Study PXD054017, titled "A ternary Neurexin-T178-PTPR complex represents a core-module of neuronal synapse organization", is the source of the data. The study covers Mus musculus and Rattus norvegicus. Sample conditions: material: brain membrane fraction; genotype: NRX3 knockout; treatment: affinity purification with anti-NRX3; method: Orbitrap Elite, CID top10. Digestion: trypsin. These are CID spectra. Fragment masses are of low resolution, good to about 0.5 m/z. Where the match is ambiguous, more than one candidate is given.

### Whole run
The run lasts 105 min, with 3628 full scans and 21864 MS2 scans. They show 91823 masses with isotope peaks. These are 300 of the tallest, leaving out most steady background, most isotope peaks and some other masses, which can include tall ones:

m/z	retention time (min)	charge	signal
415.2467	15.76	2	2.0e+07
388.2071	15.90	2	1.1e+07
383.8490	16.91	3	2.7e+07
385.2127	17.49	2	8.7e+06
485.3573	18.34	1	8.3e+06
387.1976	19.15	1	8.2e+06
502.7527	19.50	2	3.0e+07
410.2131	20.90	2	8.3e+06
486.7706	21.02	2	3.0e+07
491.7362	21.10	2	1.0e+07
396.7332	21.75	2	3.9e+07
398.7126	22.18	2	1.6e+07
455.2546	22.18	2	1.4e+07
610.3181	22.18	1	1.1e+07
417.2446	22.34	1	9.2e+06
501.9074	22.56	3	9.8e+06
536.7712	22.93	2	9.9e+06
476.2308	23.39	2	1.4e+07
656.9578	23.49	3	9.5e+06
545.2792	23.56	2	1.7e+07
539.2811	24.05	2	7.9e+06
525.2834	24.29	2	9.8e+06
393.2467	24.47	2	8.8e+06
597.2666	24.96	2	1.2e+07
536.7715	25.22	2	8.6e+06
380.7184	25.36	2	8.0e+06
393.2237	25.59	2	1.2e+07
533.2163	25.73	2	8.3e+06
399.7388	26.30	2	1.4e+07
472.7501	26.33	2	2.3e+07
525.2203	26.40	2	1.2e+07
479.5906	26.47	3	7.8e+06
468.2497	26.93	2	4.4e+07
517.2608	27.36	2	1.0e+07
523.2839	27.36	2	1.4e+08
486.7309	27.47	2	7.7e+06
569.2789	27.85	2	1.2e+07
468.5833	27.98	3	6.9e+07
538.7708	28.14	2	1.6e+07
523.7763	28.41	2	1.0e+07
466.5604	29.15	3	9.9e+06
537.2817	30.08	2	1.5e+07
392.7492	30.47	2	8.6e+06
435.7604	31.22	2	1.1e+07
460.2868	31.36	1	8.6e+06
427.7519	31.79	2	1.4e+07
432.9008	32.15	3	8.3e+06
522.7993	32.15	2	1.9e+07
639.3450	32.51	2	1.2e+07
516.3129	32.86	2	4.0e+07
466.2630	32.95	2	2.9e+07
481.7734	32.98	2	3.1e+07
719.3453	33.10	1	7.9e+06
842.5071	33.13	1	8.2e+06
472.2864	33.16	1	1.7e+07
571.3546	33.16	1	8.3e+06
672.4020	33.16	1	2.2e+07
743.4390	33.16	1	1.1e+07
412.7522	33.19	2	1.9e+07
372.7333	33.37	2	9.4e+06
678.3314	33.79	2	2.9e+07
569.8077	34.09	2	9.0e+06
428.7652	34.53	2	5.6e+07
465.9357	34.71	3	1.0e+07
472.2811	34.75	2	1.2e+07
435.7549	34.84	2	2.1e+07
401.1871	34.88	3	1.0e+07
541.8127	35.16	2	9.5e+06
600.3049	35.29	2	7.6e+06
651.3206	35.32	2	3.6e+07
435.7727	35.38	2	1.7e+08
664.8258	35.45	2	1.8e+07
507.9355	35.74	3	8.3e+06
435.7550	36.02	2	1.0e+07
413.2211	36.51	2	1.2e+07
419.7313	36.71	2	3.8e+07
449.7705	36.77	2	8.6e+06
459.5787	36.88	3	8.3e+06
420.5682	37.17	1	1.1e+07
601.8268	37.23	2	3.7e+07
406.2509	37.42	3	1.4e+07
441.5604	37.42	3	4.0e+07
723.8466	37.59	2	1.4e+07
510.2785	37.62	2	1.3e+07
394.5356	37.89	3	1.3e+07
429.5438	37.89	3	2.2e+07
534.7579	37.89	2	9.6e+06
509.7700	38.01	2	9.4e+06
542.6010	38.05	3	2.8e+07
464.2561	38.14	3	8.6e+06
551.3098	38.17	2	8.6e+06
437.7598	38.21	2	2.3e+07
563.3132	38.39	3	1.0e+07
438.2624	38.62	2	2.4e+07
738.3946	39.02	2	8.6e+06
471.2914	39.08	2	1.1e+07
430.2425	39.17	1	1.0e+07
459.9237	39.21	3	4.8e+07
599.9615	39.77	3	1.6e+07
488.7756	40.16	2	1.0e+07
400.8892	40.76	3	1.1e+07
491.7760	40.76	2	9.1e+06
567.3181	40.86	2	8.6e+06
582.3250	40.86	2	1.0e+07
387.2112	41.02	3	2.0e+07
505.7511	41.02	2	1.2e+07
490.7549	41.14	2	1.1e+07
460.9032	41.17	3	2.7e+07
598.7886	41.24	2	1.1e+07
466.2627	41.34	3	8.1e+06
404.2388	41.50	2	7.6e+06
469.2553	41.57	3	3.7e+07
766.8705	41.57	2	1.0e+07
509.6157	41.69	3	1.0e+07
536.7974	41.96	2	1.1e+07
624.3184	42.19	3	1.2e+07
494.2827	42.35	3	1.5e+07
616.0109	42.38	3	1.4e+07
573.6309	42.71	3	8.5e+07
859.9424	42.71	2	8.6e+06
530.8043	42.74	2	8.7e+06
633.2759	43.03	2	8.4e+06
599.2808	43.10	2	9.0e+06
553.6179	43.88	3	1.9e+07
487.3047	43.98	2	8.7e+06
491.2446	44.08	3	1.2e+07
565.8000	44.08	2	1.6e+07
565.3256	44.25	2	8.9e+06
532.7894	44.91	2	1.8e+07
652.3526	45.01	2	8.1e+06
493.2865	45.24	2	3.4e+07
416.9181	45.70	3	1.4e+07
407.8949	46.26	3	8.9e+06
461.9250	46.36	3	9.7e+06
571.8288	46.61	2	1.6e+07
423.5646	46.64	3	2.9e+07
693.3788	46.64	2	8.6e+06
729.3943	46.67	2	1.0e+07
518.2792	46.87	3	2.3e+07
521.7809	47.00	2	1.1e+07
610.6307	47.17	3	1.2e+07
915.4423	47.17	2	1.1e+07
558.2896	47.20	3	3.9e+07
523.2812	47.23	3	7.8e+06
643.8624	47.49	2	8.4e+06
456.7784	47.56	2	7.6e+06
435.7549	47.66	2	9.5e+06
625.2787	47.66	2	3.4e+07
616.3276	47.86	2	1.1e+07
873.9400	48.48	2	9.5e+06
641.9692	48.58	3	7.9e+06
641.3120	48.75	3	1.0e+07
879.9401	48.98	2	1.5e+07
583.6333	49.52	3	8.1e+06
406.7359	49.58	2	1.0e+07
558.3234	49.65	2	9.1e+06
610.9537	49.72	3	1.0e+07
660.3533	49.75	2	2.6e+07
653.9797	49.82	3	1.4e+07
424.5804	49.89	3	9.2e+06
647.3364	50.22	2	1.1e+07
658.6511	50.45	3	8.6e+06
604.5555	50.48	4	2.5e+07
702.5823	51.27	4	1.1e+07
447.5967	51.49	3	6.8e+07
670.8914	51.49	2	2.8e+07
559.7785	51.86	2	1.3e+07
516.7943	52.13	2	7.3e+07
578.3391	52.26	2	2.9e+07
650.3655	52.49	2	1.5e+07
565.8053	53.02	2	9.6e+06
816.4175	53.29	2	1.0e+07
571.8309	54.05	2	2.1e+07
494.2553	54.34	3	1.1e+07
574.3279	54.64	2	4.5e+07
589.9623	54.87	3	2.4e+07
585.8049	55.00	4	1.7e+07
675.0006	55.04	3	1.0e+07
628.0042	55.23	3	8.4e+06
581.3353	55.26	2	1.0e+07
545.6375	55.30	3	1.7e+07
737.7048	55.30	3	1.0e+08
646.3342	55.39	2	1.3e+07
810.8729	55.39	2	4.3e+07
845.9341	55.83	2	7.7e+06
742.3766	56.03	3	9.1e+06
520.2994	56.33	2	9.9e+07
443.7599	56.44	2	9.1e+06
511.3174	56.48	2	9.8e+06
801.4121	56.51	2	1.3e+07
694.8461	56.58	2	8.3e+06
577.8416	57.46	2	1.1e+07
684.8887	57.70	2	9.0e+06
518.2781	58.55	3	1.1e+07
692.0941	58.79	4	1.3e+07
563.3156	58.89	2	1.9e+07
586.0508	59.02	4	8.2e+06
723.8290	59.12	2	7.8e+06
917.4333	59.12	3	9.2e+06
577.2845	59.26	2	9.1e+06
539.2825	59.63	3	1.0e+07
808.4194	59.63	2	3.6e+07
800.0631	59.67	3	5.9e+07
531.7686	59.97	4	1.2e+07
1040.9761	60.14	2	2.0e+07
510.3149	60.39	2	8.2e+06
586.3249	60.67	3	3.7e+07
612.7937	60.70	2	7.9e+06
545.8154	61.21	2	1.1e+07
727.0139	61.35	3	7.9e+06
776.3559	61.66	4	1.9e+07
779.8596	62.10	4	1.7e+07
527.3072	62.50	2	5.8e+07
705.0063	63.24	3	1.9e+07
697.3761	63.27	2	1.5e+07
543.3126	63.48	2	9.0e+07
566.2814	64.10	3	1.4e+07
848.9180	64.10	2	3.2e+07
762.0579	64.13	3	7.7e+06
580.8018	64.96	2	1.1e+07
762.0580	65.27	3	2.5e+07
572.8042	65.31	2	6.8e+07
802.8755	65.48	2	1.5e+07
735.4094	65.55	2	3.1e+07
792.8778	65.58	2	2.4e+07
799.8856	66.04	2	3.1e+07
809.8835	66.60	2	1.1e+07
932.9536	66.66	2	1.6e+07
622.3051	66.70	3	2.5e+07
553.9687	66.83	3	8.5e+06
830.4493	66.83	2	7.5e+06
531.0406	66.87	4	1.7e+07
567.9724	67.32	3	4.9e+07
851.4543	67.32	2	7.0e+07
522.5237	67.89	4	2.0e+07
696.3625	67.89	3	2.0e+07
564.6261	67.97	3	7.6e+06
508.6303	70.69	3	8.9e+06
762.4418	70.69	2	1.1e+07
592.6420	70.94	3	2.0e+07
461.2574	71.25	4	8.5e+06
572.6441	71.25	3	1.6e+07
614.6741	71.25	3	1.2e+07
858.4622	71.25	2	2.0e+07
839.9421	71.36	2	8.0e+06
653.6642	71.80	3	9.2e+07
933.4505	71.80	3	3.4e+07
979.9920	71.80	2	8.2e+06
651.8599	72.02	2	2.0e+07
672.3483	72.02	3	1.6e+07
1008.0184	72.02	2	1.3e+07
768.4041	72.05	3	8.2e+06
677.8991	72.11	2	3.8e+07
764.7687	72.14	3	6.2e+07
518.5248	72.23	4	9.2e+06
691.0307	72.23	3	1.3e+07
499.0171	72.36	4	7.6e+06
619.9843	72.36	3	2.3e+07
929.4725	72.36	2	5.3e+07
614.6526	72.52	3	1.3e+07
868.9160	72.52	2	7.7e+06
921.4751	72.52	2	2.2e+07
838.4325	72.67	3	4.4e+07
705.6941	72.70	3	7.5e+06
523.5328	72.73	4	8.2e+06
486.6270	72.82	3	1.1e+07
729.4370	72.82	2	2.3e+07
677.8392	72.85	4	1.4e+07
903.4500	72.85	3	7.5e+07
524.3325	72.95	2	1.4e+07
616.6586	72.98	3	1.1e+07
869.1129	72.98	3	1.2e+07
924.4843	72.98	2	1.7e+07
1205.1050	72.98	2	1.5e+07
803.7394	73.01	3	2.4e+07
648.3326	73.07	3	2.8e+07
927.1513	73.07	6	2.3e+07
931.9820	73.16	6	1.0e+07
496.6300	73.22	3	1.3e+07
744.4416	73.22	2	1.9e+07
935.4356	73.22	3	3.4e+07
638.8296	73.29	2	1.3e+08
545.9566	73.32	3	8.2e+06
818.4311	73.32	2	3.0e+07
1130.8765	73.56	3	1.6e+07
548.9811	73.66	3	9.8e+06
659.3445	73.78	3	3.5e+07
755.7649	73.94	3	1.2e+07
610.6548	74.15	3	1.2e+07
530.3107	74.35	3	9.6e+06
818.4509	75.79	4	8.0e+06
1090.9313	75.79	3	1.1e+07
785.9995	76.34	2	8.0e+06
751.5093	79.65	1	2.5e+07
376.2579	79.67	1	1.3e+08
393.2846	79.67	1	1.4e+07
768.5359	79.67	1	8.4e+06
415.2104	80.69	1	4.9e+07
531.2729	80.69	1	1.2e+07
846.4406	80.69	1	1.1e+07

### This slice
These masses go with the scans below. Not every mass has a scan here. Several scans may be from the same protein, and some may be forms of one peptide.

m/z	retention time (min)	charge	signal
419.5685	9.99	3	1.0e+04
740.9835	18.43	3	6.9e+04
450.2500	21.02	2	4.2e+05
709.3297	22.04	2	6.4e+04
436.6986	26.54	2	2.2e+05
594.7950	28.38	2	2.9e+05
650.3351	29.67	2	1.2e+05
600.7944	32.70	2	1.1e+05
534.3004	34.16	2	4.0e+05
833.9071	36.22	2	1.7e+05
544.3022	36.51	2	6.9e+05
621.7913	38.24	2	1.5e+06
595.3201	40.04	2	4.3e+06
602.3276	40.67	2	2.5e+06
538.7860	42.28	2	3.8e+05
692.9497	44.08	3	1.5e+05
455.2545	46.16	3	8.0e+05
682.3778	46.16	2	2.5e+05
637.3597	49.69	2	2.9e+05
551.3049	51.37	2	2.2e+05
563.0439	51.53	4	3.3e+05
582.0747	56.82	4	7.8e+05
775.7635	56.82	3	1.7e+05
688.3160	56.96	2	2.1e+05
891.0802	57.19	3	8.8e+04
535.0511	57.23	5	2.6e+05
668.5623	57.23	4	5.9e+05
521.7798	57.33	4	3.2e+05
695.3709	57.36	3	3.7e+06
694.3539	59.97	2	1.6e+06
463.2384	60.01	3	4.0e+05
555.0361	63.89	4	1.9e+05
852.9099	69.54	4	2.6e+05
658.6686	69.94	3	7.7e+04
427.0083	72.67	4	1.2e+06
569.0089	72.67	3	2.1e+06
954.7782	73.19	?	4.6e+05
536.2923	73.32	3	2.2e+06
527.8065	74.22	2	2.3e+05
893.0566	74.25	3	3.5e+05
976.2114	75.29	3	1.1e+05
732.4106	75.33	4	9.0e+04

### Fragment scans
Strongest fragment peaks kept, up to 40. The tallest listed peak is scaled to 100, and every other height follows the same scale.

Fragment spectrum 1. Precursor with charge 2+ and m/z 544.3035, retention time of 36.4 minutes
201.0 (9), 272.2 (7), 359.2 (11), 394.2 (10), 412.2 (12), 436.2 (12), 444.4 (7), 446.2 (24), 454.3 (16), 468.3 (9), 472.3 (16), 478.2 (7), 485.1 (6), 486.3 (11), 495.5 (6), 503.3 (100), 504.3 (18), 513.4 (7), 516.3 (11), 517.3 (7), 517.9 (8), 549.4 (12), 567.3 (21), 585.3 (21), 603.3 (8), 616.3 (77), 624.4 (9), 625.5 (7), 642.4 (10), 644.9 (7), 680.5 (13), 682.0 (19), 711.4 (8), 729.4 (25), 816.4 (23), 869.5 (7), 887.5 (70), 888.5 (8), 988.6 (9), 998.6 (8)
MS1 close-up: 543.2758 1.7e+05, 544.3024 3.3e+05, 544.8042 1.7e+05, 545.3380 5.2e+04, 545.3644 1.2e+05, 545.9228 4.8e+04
Fragment ions:
ion	m/z
y4	446.2
y5	503.3
y6	616.3
y8	816.4
y9	887.5
y10	988.6
b2	201.0
b3	272.2
b5	472.3
b6	585.3
b7	642.4
y5-H2O	485.1
y9-H2O	869.5
b5-H2O	454.3
b6-H2O	567.3
b7-H2O	624.4
y3 or b4	359.2
y7 or b8	729.4
y5 M+1	504.3
y9 M+1	888.5
Peptide call: VTASLLGSPS(+27.99)K (0.60); VTASLLGS(+27.99)PSK (0.30)

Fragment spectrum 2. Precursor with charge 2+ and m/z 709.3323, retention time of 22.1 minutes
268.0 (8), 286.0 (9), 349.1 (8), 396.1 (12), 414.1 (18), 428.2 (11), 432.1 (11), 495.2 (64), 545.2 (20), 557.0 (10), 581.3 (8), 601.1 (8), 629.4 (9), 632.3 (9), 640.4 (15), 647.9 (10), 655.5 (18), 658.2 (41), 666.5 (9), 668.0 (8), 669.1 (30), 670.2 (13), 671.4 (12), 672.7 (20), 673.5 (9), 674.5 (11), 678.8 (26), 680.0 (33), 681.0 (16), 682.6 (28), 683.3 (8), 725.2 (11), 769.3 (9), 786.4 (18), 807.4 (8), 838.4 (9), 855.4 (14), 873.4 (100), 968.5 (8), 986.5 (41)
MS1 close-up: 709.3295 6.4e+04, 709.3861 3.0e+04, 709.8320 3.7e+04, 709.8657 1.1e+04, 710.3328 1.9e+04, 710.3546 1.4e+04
Fragment ions:
ion	m/z
y4	428.2
y6	658.2
y7	786.4
y8	873.4
y9	986.5
y11++	601.1
b4	432.1
b5	545.2
b6	632.3
y7-NH3	769.3
y8-H2O	855.4
y9-H2O	968.5
b3-H2O	286.0
b4-H2O	414.1
Peptide call: (+27.99)-STSQLSQTESGHK (0.70); S(+27.99)TSQLSQTESGHK (0.10); ST(+27.99)SQLSQTESGHK (0.05)

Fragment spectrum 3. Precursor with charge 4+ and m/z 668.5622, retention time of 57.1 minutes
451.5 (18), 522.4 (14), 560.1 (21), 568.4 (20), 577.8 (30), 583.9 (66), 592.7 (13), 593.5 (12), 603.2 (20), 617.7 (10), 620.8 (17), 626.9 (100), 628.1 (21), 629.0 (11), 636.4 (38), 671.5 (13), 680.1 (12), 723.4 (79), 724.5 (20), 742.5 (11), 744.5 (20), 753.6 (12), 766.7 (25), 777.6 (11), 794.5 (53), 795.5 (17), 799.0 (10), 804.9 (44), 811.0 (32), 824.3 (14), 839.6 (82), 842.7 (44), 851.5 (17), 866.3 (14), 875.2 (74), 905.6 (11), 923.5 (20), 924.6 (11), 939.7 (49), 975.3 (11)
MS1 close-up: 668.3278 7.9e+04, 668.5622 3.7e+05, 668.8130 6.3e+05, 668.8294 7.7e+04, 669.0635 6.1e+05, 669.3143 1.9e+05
Fragment ions:
ion	m/z
y4	522.4
y5	636.4
y6	723.4
y7	794.5
y8	923.5
b7++	451.5
b11++	680.1
b12++	753.6
b13++	811.0
b14++	839.6
b15++	875.2
b16++	939.7
b16+++	626.9
b17++	975.3
b21+++	804.9
b22+++	842.7
y11++ or b15+++	583.9
y14++ or b12-H2O++	744.5
y6 M+1	724.5
y7 M+1	795.5
y8 M+1	924.6
Peptide call: NHHVHLYPWSSFDGAEASNFDIK (0.99)

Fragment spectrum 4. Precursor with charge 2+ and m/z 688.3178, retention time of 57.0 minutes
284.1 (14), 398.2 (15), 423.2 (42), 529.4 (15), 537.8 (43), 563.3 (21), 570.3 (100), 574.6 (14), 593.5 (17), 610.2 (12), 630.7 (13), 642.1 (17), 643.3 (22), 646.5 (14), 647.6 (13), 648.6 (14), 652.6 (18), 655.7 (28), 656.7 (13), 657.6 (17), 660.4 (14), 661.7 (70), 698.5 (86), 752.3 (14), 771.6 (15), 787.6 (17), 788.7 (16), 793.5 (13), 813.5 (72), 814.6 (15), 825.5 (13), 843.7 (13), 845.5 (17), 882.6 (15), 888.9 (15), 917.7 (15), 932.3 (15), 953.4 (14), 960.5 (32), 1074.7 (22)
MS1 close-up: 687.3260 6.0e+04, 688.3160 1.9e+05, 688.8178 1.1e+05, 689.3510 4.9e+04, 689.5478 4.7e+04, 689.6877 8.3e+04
Fragment ions:
ion	m/z
y3	423.2
y4	570.3
y5	698.5
y6	813.5
y7	960.5
y8	1074.7
y8++	537.8
b5	563.3
b8	953.4
b3-H2O	284.1
b6-H2O	660.4
b4-H2O or y6-H2O++	398.2
y6 M+1	814.6
Peptide call: (+27.99)-SGENFDKFFTR (0.60); S(+27.99)GENFDKFFTR (0.30)

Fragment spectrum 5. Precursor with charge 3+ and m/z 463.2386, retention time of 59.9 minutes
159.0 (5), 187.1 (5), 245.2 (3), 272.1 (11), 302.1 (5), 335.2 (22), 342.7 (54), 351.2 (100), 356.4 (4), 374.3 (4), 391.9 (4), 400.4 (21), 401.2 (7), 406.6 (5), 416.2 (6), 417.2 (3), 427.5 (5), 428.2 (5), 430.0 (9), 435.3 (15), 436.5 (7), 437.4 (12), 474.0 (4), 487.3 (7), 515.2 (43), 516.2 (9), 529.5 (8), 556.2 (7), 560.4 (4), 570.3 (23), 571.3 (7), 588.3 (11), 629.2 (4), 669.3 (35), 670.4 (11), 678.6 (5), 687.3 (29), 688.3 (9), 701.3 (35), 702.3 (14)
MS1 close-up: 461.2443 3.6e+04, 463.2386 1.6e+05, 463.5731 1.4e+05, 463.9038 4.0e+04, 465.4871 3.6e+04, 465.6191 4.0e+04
Fragment ions:
ion	m/z
y2	272.1
y3	400.4
y4	515.2
y5	701.3
y5++	351.2
b2	245.2
b3	374.3
b4	487.3
b5	588.3
b6	687.3
b7++	437.4
b5-H2O	570.3
b6-H2O	669.3
b6-H2O++	335.2
imm. W	159.0
y3 M+1	401.2
y4 M+1	516.2
b5-H2O M+1	571.3
b6-H2O M+1	670.4
b6 M+1	688.3
y5 M+1	702.3
Peptide call: MLEITVWDQPR (0.99)

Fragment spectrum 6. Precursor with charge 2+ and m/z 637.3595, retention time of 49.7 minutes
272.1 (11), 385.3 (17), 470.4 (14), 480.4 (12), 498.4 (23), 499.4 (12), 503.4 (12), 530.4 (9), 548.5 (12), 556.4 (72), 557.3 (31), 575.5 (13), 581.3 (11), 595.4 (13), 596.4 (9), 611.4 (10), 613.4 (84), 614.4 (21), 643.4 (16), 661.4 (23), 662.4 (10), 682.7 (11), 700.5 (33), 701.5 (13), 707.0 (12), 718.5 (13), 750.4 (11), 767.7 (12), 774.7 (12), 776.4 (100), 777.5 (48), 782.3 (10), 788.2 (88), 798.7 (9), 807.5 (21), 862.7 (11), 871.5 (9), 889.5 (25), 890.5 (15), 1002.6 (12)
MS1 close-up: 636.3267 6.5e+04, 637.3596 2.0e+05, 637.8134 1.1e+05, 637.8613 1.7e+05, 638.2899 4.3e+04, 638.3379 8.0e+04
Fragment ions:
ion	m/z
y6	556.4
y7	613.4
y8	776.4
y9	889.5
y10	1002.6
b3	272.1
b4	385.3
b5	498.4
b6	661.4
b7	718.5
y7-H2O	595.4
y9-H2O	871.5
b5-H2O	480.4
b6-H2O	643.4
b7-H2O	700.5
a5	470.4
y6 M+1	557.3
y7 M+1	614.4
b6 M+1	662.4
b7-H2O M+1	701.5
y8 M+1	777.5
y9 M+1	890.5
Peptide call: TGILLYGPPGTGK (0.90)

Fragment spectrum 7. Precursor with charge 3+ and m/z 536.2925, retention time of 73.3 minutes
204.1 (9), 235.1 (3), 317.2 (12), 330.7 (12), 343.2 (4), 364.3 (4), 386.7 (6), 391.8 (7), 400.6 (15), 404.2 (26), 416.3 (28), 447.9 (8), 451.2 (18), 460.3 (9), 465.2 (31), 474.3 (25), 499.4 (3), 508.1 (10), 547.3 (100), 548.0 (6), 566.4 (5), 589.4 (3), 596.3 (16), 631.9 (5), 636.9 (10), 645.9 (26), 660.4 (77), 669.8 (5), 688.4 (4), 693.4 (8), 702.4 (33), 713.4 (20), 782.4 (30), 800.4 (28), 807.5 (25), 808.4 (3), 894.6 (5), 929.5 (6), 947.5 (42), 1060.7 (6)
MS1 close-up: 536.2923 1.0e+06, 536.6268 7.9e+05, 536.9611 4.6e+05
Fragment ions:
ion	m/z
y2	204.1
y3	317.2
y4	416.3
y5	547.3
y6	660.4
y6++	330.7
y7	807.5
y7++	404.2
y8	894.6
y8++	447.9
b3	364.3
b4	451.2
b5	566.4
b6	713.4
b7	800.4
b7++	400.6
b8	947.5
b8++	474.3
b9	1060.7
b10++	596.3
b11++	645.9
b12++	702.4
y12-H2O++	669.8
b7-H2O	782.4
b7-H2O++	391.8
b8-H2O	929.5
b8-H2O++	465.2
b11-H2O++	636.9
b12-H2O++	693.4
y7 M+1	808.4
Peptide call: LHISDFSFLMVLGK (0.99)

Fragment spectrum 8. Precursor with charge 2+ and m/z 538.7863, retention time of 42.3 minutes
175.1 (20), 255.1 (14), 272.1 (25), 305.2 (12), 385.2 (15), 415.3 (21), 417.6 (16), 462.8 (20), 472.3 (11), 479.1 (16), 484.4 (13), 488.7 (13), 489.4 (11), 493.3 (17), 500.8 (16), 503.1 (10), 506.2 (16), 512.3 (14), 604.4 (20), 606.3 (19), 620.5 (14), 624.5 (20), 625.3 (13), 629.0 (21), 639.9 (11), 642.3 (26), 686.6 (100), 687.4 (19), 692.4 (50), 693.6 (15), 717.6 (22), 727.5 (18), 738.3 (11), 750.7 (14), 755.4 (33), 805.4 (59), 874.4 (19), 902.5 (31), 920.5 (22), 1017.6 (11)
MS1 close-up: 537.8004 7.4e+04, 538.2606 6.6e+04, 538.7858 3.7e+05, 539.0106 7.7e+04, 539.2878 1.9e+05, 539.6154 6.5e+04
Fragment ions:
ion	m/z
y1	175.1
y5	692.4
y6	805.4
y7	920.5
b2	272.1
b3	385.2
b5	642.3
b6	755.4
b7	902.5
y2-NH3	305.2
b2-NH3	255.1
b6-NH3	738.3
Peptide call: RDIPC(+57.02)IFR (0.99)

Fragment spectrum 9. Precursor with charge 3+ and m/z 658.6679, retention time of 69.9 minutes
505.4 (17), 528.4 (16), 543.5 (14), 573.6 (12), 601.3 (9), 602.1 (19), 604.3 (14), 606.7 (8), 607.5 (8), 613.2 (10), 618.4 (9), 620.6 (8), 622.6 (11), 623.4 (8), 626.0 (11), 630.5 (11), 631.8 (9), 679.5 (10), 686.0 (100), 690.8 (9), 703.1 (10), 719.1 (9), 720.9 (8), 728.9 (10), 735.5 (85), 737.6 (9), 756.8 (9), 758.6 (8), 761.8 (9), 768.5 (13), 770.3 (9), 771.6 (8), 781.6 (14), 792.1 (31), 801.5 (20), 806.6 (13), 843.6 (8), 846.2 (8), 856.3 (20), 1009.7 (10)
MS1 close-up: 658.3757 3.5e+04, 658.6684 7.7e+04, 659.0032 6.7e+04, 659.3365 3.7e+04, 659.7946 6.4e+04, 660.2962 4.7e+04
Fragment ions:
ion	m/z
y6	781.6
y9++	573.6
y10++	602.1
y12++	686.0
y13++	735.5
y14++	792.1
b4	505.4
b5	604.3
Peptide call: (+27.99)-FSELVAPGHVQWMAVFK (0.70); FS(+27.99)ELVAPGHVQWMAVFK (0.20)

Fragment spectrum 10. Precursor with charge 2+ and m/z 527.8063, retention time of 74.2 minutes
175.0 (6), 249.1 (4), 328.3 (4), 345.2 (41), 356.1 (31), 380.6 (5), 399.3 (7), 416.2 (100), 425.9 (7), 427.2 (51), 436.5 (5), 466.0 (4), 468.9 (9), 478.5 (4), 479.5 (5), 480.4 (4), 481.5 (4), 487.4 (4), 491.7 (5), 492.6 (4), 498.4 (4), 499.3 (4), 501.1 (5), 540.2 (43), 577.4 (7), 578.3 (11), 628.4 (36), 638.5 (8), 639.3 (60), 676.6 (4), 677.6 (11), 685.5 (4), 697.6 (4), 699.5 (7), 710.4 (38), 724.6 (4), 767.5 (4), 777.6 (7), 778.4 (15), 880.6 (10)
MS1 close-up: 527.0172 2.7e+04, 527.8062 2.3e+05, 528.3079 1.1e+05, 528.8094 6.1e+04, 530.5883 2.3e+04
Fragment ions:
ion	m/z
y1	175.0
y3	345.2
y4	416.2
y6	628.4
y7	699.5
b3	356.1
b4	427.2
b5	540.2
b6	639.3
b7	710.4
b8	767.5
b9	880.6
Peptide call: (-17.03)-QLMALVAGLR (0.99)

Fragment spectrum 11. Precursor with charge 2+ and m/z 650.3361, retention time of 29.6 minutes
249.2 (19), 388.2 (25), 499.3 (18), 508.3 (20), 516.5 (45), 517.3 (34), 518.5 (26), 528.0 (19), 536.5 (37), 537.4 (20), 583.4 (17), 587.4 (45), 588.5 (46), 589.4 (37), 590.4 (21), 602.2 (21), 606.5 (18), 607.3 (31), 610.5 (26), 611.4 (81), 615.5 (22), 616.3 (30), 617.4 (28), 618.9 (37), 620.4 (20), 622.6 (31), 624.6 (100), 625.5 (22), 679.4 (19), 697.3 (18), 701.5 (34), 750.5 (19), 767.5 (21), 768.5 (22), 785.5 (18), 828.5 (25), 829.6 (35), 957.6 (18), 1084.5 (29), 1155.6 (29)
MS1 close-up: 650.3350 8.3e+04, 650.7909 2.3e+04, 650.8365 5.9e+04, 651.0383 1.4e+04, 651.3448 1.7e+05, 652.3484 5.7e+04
Fragment ions:
ion	m/z
y3	388.2
y5	588.5
y6	701.5
y7	829.6
y8	957.6
y9++	536.5
y4-H2O	499.3
Peptide call: NNNQQLAQ(+0.98)LQK (0.40); NNNQ(+0.98)QLAQLQK (0.20); NNNQQ(+0.98)LAQLQK (0.15); NNN(+0.98)QQLAQLQK (0.05)

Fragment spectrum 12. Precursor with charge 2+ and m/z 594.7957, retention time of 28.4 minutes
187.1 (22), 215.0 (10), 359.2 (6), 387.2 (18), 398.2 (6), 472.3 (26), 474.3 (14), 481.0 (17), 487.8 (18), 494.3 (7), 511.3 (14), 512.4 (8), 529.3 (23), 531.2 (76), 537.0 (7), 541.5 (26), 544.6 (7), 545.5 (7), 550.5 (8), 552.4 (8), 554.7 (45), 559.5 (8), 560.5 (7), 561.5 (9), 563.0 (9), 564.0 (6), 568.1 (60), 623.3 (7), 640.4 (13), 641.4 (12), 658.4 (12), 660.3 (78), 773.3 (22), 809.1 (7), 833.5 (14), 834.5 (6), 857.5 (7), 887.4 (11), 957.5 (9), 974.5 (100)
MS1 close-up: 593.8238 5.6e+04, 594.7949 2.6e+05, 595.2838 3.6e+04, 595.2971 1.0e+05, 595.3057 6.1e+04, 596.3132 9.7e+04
Fragment ions:
ion	m/z
y5	474.3
y6	531.2
y7	660.3
y8++	359.2
b3	472.3
b4	529.3
b5	658.4
b9	957.5
y2-NH3	215.0
b4-H2O	511.3
Peptide call: WREGEGGKGGR (0.98)

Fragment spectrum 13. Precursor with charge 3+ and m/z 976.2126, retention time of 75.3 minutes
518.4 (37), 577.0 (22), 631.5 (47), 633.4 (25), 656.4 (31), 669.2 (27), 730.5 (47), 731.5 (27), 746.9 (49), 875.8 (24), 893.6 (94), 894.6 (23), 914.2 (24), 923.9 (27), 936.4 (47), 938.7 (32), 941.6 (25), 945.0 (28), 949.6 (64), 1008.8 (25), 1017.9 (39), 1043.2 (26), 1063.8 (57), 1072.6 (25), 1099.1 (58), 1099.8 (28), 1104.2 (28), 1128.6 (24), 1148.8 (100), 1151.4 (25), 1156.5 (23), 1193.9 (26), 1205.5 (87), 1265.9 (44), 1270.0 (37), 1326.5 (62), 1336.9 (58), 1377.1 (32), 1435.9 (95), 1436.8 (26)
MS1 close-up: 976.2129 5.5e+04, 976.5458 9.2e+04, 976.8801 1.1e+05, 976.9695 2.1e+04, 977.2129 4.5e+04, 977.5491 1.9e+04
Fragment ions:
ion	m/z
y4	518.4
y5	631.5
y6	730.5
y7	893.6
y9	1063.8
b12++	577.0
b13	1265.9
b13++	633.4
b14	1336.9
b14++	669.2
b15	1435.9
b16++	746.9
b21++	1017.9
b22++	1099.1
b23++	1148.8
b24++	1205.5
b25++	1270.0
b26++	1326.5
b27++	1377.1
y19-H2O++	1043.2
b21-H2O++	1008.8
y6 M+1	731.5
y7 M+1	894.6
b15 M+1	1436.8
Peptide call: AVLAAAIVDGDRIAVGLEEGLYVIELTR (0.90)

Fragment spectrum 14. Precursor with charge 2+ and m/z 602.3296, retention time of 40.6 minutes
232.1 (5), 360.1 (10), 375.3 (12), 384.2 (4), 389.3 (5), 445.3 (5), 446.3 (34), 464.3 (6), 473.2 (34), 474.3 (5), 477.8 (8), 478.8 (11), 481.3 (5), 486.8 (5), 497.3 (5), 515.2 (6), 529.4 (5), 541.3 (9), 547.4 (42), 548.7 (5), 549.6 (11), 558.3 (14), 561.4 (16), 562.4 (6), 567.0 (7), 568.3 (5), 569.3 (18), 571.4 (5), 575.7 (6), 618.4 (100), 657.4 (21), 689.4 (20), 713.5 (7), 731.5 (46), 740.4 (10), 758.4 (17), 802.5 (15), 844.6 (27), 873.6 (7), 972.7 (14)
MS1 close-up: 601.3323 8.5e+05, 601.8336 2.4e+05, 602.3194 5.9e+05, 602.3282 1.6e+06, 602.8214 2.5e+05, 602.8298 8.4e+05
Fragment ions:
ion	m/z
y3	389.3
y4	446.3
y5	547.4
y6	618.4
y7	731.5
y8	844.6
y9	972.7
y9++	486.8
b2	232.1
b3	360.1
b4	473.2
b6	657.4
b7	758.4
y5-H2O	529.4
y7-H2O	713.5
y9-H2O++	477.8
b5-H2O	568.3
b5-NH3	569.3
b7-H2O	740.4
a4	445.3
b4 M+1	474.3
Peptide call: GC(+71.04)QLIATGTLR (0.75)

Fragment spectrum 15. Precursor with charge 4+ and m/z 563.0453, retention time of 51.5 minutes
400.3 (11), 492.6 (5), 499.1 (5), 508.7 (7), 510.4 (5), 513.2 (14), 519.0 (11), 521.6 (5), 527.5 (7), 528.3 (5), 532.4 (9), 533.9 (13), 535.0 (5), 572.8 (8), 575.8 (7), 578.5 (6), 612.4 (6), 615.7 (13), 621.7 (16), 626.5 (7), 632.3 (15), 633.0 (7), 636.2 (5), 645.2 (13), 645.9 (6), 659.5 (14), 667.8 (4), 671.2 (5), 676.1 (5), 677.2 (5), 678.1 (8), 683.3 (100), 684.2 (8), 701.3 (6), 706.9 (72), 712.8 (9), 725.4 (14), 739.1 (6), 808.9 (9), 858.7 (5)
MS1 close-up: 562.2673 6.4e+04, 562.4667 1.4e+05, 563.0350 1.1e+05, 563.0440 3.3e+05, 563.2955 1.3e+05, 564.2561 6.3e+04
Fragment ions:
ion	m/z
y9++	575.8
y10++	632.3
y12++	739.1
y15+++	621.7
y16+++	659.5
y17+++	683.3
y18+++	706.9
b6	645.2
Peptide call: MAALEEKNVLIQESENFRK (0.99)

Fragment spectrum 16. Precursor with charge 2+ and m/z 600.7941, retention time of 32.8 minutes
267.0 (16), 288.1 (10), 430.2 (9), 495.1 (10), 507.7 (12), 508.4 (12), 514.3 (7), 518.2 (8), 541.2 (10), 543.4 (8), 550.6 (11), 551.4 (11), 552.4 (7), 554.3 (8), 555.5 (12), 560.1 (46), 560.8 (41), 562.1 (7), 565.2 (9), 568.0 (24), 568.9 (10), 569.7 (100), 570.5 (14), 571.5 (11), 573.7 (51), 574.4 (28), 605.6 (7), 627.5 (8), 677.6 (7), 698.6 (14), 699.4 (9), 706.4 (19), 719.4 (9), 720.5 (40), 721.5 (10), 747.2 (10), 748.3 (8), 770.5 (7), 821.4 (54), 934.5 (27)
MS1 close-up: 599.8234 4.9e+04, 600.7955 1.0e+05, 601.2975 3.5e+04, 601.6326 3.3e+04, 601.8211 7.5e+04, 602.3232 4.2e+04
Fragment ions:
ion	m/z
y2	288.1
y4	518.2
y6	706.4
y7	821.4
y8	934.5
b2	267.0
b4	495.1
Peptide call: (+27.99)-THIDTSTELR (0.55); T(+27.99)HIDTSTELR (0.30)

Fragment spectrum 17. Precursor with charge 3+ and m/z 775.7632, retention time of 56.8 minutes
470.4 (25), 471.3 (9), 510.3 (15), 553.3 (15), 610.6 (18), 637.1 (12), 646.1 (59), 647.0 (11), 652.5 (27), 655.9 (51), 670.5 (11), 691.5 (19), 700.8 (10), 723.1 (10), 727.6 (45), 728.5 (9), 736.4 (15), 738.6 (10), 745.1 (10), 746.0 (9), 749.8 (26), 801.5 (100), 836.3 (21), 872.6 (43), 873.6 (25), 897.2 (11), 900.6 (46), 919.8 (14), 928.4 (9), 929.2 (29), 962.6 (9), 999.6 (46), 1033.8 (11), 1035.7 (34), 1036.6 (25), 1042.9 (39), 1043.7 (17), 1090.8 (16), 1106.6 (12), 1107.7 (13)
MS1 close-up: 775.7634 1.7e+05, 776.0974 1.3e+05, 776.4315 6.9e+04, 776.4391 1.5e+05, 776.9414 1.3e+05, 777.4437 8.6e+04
Fragment ions:
ion	m/z
y4	470.4
y6	670.5
y8	872.6
y9	1035.7
y15++	836.3
y19++	1042.9
b9	962.6
b11++	610.6
b12++	646.1
b13++	727.6
y6-H2O	652.5
b12-H2O++	637.1
b19++ or y19-H2O++	1033.8
y10 or y20++	1106.6
y4 M+1	471.3
y9 M+1	1036.6
Peptide call: LKSQVVHVAQEAYDSSLPLIK (0.99)

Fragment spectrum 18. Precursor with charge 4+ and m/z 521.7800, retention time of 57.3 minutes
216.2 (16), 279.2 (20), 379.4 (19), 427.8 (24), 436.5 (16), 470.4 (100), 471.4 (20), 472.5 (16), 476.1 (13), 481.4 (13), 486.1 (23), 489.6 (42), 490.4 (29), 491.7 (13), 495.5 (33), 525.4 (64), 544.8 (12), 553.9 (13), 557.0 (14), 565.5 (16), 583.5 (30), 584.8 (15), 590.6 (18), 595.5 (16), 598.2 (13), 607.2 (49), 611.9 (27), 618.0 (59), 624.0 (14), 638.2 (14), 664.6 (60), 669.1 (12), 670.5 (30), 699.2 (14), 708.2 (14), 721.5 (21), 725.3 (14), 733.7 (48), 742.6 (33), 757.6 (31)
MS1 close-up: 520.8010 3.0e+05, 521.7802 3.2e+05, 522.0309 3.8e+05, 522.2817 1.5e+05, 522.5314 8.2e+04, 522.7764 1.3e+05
Relative to scan 17, this peptide measures about 241.18 Da lighter. Recurring here: that scan's y4 and y6. Moved by the same mass, divided by the ion's charge: scan 17's b9 to 721.5 (b7 here), b11++ to 489.6 (b9++ here), b12++ to 525.4 (b10++ here), b13++ to 607.2 (b11++ here).
Fragment ions:
ion	m/z
y4	470.4
y5	583.5
y6	670.5
y7	757.6
y7++	379.4
y10++	553.9
b2	216.2
b7	721.5
b9++	489.6
b10++	525.4
b11++	607.2
b12++	664.6
b13++	708.2
y5-H2O	565.5
b14-H2O++	742.6
y4 M+1	471.4
Peptide call: SQVVHVAQEAYDSSLPLIK (0.99)

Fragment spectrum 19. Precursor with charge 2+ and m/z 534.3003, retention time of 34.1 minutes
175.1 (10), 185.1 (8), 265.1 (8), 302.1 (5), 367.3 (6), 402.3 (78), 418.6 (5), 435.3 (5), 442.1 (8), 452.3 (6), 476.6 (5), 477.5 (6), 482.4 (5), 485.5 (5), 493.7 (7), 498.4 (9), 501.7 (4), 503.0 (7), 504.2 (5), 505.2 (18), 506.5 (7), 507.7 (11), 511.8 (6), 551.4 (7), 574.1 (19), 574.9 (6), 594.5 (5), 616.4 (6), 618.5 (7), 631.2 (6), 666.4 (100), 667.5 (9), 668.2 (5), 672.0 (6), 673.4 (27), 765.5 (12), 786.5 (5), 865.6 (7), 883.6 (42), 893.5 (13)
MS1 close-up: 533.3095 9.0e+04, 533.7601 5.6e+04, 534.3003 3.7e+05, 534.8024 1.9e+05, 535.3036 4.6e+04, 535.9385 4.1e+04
Fragment ions:
ion	m/z
y1	175.1
y3	402.3
y5	616.4
y6	673.4
y7	786.5
y8	883.6
b1	185.1
b4	452.3
b5	551.4
b6	666.4
b7	765.5
b8	893.5
b2-NH3	265.1
b4-NH3	435.3
a3	367.3
b6 M+1	667.5
Peptide call: (+27.99)-RPLGVDVQR (0.85)

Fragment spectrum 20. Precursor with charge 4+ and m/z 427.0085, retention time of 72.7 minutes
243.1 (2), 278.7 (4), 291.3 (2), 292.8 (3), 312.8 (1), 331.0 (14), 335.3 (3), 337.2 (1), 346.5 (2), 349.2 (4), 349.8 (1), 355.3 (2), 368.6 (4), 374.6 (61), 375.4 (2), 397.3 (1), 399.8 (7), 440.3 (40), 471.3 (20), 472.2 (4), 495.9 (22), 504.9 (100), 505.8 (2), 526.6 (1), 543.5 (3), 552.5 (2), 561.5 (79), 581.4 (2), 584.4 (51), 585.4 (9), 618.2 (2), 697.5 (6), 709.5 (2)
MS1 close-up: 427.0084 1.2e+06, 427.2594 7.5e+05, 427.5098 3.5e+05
Fragment ions:
ion	m/z
y5	581.4
y6++	355.3
y8++	440.3
y9++	504.9
y10++	561.5
y10+++	374.6
y11++	618.2
b4	471.3
b5	584.4
b5++	292.8
b6	697.5
b6++	349.2
y9-H2O++	495.9
y9-H2O+++	331.0
b4 M+1	472.2
b5 M+1	585.4
Peptide call: KWVGILEGLQAILHK (0.99)

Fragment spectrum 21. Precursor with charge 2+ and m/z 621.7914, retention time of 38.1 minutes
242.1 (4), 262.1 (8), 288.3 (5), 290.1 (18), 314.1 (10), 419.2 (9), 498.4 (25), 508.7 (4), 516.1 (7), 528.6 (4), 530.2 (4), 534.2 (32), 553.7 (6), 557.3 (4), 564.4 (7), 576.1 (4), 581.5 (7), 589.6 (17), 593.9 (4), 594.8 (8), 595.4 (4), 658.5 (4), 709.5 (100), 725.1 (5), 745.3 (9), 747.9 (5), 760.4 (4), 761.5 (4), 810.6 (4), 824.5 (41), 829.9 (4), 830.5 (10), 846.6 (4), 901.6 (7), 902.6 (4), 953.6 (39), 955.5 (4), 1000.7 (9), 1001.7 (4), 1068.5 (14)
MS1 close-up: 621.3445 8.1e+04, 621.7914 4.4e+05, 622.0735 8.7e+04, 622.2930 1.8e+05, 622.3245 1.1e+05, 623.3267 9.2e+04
Fragment ions:
ion	m/z
y4	564.4
y6	824.5
y7	953.6
b3	290.1
b4	419.2
a3	262.1
y8 or b9	1068.5
Peptide call: SSDELFNQFR (0.90)

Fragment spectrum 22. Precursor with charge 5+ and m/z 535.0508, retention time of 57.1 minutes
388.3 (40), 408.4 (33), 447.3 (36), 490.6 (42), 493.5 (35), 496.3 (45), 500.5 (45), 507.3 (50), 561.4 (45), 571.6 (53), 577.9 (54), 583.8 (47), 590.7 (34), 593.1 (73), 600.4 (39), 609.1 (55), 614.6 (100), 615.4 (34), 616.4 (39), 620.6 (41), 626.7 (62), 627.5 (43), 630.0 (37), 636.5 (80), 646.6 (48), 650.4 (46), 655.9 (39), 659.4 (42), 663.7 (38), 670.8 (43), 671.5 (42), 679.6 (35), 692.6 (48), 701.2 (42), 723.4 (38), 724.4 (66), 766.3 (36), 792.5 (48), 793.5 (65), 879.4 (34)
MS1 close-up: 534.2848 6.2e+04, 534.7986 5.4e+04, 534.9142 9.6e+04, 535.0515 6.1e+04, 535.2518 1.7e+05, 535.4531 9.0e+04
Fragment ions:
ion	m/z
y6	723.4
y13++	701.2
y11++ or b15+++	583.8
y5 or b10++	636.5
Peptide call: NHHVHLYPWSSFDGAEASNFDIK (0.90)

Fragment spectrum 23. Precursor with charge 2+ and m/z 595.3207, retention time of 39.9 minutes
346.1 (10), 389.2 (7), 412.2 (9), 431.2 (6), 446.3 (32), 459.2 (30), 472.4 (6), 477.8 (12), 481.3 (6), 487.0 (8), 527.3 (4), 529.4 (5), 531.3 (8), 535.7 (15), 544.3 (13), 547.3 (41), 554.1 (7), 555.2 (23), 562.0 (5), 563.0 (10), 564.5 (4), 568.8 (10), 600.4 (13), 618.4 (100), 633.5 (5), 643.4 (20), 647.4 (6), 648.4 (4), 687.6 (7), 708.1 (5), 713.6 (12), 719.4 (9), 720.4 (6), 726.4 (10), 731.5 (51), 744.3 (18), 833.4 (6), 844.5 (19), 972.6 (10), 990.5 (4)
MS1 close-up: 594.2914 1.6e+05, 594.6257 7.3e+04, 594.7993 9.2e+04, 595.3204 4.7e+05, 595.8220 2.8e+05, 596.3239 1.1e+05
Fragment ions:
ion	m/z
y3	389.2
y4	446.3
y5	547.3
y6	618.4
y7	731.5
y8	844.5
y9	972.6
y9++	487.0
b3	346.1
b4	459.2
b6	643.4
b7	744.3
y5-H2O	529.4
y6-H2O	600.4
y9-H2O++	477.8
b5-NH3	555.2
b7-H2O	726.4
a4	431.2
a5	544.3
Peptide call: GC(+57.02)QLIATGTLR (0.99)

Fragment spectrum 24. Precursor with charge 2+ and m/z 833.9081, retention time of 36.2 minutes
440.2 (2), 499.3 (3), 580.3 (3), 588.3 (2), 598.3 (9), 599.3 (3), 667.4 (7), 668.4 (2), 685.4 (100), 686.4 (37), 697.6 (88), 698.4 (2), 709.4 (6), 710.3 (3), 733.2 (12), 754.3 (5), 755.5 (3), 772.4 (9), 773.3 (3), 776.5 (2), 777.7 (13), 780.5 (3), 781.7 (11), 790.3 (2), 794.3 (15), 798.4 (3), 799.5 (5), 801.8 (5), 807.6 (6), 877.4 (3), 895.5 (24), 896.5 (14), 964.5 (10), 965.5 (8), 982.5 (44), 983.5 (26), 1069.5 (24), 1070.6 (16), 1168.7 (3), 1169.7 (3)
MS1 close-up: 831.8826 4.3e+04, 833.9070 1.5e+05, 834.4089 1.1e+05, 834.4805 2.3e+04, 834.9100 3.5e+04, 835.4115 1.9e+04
Fragment ions:
ion	m/z
y5	588.3
y6	685.4
y7	798.4
y8	895.5
y9	1069.5
y10	1168.7
y12++	697.6
y13++	733.2
y14++	776.5
b5	499.3
b6	598.3
b7	772.4
b9	982.5
y6-H2O	667.4
y7-H2O	780.5
y8-H2O	877.4
b6-H2O	580.3
b7-H2O	754.3
b9-H2O	964.5
b6 M+1	599.3
y6 M+1	686.4
b7-H2O M+1	755.5
b7 M+1	773.3
y8 M+1	896.5
b9 M+1	983.5
y9 M+1	1070.6
Peptide call: DSAPQVC(+71.04)PIPPEQSK (0.90)

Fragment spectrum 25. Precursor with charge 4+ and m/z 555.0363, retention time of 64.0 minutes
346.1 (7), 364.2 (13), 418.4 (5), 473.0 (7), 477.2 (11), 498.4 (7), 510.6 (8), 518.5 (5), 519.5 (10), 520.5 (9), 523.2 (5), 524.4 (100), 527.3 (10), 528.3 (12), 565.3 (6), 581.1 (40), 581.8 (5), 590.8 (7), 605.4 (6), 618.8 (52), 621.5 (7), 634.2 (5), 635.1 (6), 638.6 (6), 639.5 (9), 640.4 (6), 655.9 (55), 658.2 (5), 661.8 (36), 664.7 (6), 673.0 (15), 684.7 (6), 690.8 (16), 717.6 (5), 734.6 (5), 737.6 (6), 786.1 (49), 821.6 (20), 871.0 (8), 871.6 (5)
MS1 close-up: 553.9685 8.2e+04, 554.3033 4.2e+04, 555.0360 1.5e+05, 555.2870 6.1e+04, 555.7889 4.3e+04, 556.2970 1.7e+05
Fragment ions:
ion	m/z
y3	418.4
y4	565.3
y9++	590.8
y12++	737.6
y13++	786.1
y13+++	524.4
y14++	821.6
y15++	871.0
y15+++	581.1
y16+++	618.8
y17+++	661.8
y18+++	690.8
b3	364.2
b4	477.2
b10++	519.5
b3-H2O	346.1
Peptide call: FSELVAPGHVQWMAVFKDR (0.99)

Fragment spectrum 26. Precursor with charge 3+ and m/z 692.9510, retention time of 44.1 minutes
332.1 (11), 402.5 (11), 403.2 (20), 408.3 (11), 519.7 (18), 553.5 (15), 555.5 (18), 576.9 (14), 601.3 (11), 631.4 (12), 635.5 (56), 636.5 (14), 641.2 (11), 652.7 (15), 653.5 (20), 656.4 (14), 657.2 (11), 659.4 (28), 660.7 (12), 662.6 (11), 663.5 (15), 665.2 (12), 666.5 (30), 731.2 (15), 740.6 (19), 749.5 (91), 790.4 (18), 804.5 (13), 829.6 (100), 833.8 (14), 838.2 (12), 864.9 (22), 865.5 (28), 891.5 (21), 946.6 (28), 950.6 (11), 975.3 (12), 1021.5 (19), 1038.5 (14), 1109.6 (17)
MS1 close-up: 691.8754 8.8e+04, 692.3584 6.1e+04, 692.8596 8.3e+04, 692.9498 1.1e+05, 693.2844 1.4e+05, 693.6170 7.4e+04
Fragment ions:
ion	m/z
y6	804.5
y7	891.5
y8	1038.5
y8++	519.7
y9	1109.6
y9++	555.5
y10++	635.5
y12++	749.5
y13++	829.6
y13+++	553.5
y14++	864.9
y15++	946.6
y15+++	631.4
y16++	975.3
b3-NH3	332.1
b7-H2O	790.4
b4-NH3 or y6++	403.2
b9-H2O or y8-NH3	1021.5
Peptide call: QGYAC(+57.02)EVC(+57.02)AFSC(+71.04)HVSC(+57.02)K (0.70)

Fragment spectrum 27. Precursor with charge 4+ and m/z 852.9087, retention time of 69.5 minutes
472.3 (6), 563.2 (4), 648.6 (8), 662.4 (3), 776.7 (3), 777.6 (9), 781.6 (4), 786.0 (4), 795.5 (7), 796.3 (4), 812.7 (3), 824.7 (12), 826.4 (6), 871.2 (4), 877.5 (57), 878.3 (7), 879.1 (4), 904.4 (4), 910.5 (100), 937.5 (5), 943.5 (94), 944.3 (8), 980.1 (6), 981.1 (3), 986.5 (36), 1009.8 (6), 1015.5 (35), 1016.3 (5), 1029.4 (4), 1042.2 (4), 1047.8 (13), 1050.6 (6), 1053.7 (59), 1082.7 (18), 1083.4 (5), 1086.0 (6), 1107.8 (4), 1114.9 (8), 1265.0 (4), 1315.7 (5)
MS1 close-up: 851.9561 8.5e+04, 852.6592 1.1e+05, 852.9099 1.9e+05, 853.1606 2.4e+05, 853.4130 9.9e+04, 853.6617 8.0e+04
Fragment ions:
ion	m/z
y4	472.3
y10++	648.6
y12++	777.6
y17++	1050.6
y21+++	824.7
y23++	1315.7
y23+++	877.5
y24+++	910.5
y25+++	943.5
y26+++	986.5
y27+++	1015.5
y28+++	1053.7
y29+++	1082.7
b9	937.5
b5-H2O	563.2
Peptide call: YSNSEVVTGSGLDSQ(+0.98)KSDEEYRELFDLALR (0.60); YSNSEVVTGSGLDSQKSDEEYRELFDLALR via the M+1 peak (0.15); YSNSEVVTGSGLDSQKSDEEYR(+0.98)ELFDLALR (0.05)

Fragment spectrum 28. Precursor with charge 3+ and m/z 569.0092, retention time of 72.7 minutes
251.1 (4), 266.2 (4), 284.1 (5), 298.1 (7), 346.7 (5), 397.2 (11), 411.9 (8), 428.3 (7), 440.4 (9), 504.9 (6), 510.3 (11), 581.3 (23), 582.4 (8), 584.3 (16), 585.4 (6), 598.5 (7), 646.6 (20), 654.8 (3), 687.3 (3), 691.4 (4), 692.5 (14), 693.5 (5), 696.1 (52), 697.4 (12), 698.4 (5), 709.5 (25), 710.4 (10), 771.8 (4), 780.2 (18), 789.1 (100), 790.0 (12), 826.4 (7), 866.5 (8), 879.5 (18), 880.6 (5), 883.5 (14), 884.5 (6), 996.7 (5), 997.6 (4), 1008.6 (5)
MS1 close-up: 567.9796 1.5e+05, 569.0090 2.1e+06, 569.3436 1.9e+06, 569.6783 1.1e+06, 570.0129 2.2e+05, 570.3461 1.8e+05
The same neutral mass as scan 20, in a different charge state and at about the same time. The peaks in common include that scan's b5, y5, y8++ and y9++.
Fragment ions:
ion	m/z
y2	284.1
y3	397.2
y4	510.3
y5	581.3
y6	709.5
y7++	411.9
y8	879.5
y8++	440.4
y9	1008.6
y9++	504.9
y12++	646.6
y13++	696.1
y14++	789.1
b5	584.3
b7	826.4
b8	883.5
b9	996.7
b11++	598.5
b12++	654.8
y2-H2O	266.2
y6-H2O	691.4
y6-NH3	692.5
b2-NH3	298.1
b8-NH3	866.5
b14++ or y14-H2O++	780.2
y5 M+1	582.4
b5 M+1	585.4
y6-NH3 M+1	693.5
y6 M+1	710.4
y8 M+1	880.6
b8 M+1	884.5
b9 M+1	997.6
Peptide call: KWVGILEGLQAILHK (0.99)

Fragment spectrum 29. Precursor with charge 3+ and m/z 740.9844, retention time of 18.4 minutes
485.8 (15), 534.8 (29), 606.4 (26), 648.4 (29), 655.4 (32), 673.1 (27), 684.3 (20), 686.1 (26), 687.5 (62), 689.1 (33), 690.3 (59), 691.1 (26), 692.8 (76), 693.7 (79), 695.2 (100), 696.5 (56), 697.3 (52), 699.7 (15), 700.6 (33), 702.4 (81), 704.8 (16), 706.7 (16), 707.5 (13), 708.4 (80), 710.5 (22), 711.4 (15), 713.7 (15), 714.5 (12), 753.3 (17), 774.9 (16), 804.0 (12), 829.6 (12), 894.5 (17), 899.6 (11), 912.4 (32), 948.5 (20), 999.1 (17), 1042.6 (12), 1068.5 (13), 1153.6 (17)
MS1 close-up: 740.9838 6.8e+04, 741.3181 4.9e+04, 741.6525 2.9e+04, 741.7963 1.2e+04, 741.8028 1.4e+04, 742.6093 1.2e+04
Fragment ions: no ion series assigned
Peptide call: unknown

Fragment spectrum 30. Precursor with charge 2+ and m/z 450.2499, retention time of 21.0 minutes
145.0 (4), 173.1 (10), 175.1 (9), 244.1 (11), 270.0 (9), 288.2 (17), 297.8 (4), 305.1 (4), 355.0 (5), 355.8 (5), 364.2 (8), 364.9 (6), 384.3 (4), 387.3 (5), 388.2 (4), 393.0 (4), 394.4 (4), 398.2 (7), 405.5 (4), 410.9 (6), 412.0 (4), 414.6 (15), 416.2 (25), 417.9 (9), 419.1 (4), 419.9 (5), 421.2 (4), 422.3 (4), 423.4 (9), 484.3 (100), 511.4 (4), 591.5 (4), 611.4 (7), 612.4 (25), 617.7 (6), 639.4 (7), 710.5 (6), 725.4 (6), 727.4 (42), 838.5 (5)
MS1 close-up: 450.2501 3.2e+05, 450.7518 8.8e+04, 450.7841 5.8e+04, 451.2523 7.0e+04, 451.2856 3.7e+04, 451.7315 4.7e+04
Fragment ions:
ion	m/z
y1	175.1
y3	387.3
y4	484.3
y5	612.4
y6	727.4
y7++	414.6
b2	173.1
b4	416.2
b7	725.4
y6-NH3	710.5
b3-H2O	270.0
b4-H2O	398.2
a2	145.0
y2 or b3	288.2
Peptide call: ATDQPVIR (0.99)

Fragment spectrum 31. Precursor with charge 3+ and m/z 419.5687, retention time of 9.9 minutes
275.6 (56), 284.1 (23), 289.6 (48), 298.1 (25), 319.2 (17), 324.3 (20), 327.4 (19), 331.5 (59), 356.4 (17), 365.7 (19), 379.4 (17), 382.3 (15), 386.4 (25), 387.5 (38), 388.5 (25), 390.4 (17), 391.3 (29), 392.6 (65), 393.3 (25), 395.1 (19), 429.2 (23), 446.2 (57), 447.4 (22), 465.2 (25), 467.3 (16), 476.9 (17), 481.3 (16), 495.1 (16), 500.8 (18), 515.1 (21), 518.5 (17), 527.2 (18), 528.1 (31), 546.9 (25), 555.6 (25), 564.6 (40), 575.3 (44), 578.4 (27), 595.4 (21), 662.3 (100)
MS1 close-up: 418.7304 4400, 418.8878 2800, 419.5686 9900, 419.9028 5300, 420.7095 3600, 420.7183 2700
Fragment ions:
ion	m/z
y4	446.2
y5	575.3
y6	662.3
y6++	331.5
y10++	500.8
y11++	564.6
b6	595.4
b6++	298.1
y9++ or b5-NH3	465.2
y4 M+1	447.4
Peptide call: KKAPGLSEQNGK (0.99)

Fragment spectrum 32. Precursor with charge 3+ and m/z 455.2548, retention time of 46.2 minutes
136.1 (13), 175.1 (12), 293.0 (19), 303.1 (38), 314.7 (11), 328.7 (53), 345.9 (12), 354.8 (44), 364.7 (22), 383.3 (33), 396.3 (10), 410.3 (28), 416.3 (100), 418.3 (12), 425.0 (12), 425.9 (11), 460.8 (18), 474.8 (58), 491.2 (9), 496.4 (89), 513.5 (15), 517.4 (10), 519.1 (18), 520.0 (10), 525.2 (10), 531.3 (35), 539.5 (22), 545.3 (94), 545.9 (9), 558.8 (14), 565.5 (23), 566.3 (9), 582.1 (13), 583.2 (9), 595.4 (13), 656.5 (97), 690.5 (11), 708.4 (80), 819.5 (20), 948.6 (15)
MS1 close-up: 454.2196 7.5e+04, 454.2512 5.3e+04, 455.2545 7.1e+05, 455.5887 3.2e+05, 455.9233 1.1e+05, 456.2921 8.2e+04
Fragment ions:
ion	m/z
y1	175.1
y2	303.1
y3	416.3
y4	545.3
y5	708.4
y5++	354.8
y7++	491.2
b3	383.3
b4	496.4
b5	656.5
b5++	328.7
b6	819.5
b6++	410.3
b7	948.6
b7++	474.8
b8++	531.3
y5-H2O++	345.9
b9++ or y9-H2O++	595.4
imm. Y	136.1
Peptide call: RLILC(+57.02)YEIQR (0.99)

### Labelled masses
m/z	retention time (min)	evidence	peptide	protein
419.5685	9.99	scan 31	KKAPGLSEQNGK	Rims1
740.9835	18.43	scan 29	unassigned	-
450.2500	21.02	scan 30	ATDQPVIR	Rims1
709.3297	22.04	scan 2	(+27.99)-STSQLSQTESGHK (site uncertain)	Rims1
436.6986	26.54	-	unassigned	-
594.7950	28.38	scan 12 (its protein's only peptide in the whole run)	WREGEGGKGGR	Cfap90 (rests on one peptide)
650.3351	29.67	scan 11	NNNQQLAQ(+0.98)LQK (site uncertain)	Nckap1
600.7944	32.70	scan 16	(+27.99)-THIDTSTELR (site uncertain)	Ppfia2
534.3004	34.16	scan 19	(+27.99)-RPLGVDVQR	Cdc42bpb
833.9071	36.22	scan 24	DSAPQVC(+71.04)PIPPEQSK	Cdc42bpb
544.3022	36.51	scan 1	VTASLLGSPS(+27.99)K (site uncertain)	Cdc42bpb
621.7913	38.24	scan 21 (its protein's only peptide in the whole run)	SSDELFNQFR	Brdt (rests on one peptide)
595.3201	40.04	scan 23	GC(+57.02)QLIATGTLR	Cdc42bpb
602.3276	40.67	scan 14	GC(+71.04)QLIATGTLR (uncertain)	Cdc42bpb, if the peptide is right
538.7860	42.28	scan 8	RDIPC(+57.02)IFR	Cdc42bpb
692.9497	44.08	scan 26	QGYAC(+57.02)EVC(+57.02)AFSC(+71.04)HVSC(+57.02)K (uncertain)	Cdc42bpb, if the peptide is right
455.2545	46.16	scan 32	RLILC(+57.02)YEIQR	Cdc42bpb
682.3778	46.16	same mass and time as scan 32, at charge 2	RLILC(+57.02)YEIQR	Cdc42bpb
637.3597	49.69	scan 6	TGILLYGPPGTGK	Pex1
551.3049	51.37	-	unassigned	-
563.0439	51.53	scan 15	MAALEEKNVLIQESENFRK	Ppfia2
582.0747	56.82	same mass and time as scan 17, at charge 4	LKSQVVHVAQEAYDSSLPLIK	Cdc42bpb
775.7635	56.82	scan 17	LKSQVVHVAQEAYDSSLPLIK	Cdc42bpb
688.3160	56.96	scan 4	(+27.99)-SGENFDKFFTR (site uncertain)	Prkcg
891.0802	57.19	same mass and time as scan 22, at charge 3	NHHVHLYPWSSFDGAEASNFDIK	Cdc42bpb
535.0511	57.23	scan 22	NHHVHLYPWSSFDGAEASNFDIK	Cdc42bpb
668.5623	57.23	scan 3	NHHVHLYPWSSFDGAEASNFDIK	Cdc42bpb
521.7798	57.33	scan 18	SQVVHVAQEAYDSSLPLIK	Cdc42bpb
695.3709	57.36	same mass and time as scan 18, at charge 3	SQVVHVAQEAYDSSLPLIK	Cdc42bpb
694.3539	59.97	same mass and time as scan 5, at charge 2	MLEITVWDQPR	Rims1
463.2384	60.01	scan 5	MLEITVWDQPR	Rims1
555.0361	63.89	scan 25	FSELVAPGHVQWMAVFKDR	Cdc42bpb
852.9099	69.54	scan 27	YSNSEVVTGSGLDSQ(+0.98)KSDEEYRELFDLALR (modification uncertain)	Cyfip2
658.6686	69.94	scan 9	(+27.99)-FSELVAPGHVQWMAVFK (site uncertain)	Cdc42bpb
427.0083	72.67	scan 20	KWVGILEGLQAILHK	Cdc42bpb
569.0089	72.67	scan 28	KWVGILEGLQAILHK	Cdc42bpb
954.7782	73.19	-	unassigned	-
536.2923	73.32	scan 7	LHISDFSFLMVLGK	Prkcg
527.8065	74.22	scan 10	(-17.03)-QLMALVAGLR	Pex1
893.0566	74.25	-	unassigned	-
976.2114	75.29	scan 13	AVLAAAIVDGDRIAVGLEEGLYVIELTR	Cdc42bpb
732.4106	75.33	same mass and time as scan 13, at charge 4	AVLAAAIVDGDRIAVGLEEGLYVIELTR	Cdc42bpb

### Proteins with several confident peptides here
- Scans 1, 3, 8, 9, 13, 17, 18, 19, 20, 22, 23, 24, 25, 28 and 32: 13 peptides of Serine/threonine-protein kinase MRCK beta (Cdc42bpb, Q7TT50, Mus musculus). These scans cover residues 1070-1093, 1171-1189, 1205-1219, 1222-1270, 1301-1323, 1329-1339, 1352-1361 and 1369-1387 of its 1713 residues. Scans 14 and 26 may belong here too.
- Scans 2, 5, 30 and 31: 4 peptides of Regulating synaptic membrane exocytosis protein 1 (Rims1, Q99NE5, Mus musculus). These scans cover residues 294-305, 662-672, 972-979 and 1219-1231 of its 1463 residues.
- Scans 4 and 7: 2 peptides of Protein kinase C gamma type (Prkcg, P63318, Mus musculus). These scans cover residues 346-359 and 639-649 of its 697 residues.
- Scans 6 and 10: 2 peptides of Peroxisomal ATPase PEX1 (Pex1, Q5BL07, Mus musculus). These scans cover residues 583-592 and 876-888 of its 1284 residues.
- Scans 15 and 16: 2 peptides of Liprin-alpha-2 (Ppfia2, Q8BSS9, Mus musculus). These scans cover residues 488-506 and 547-556 of its 1257 residues.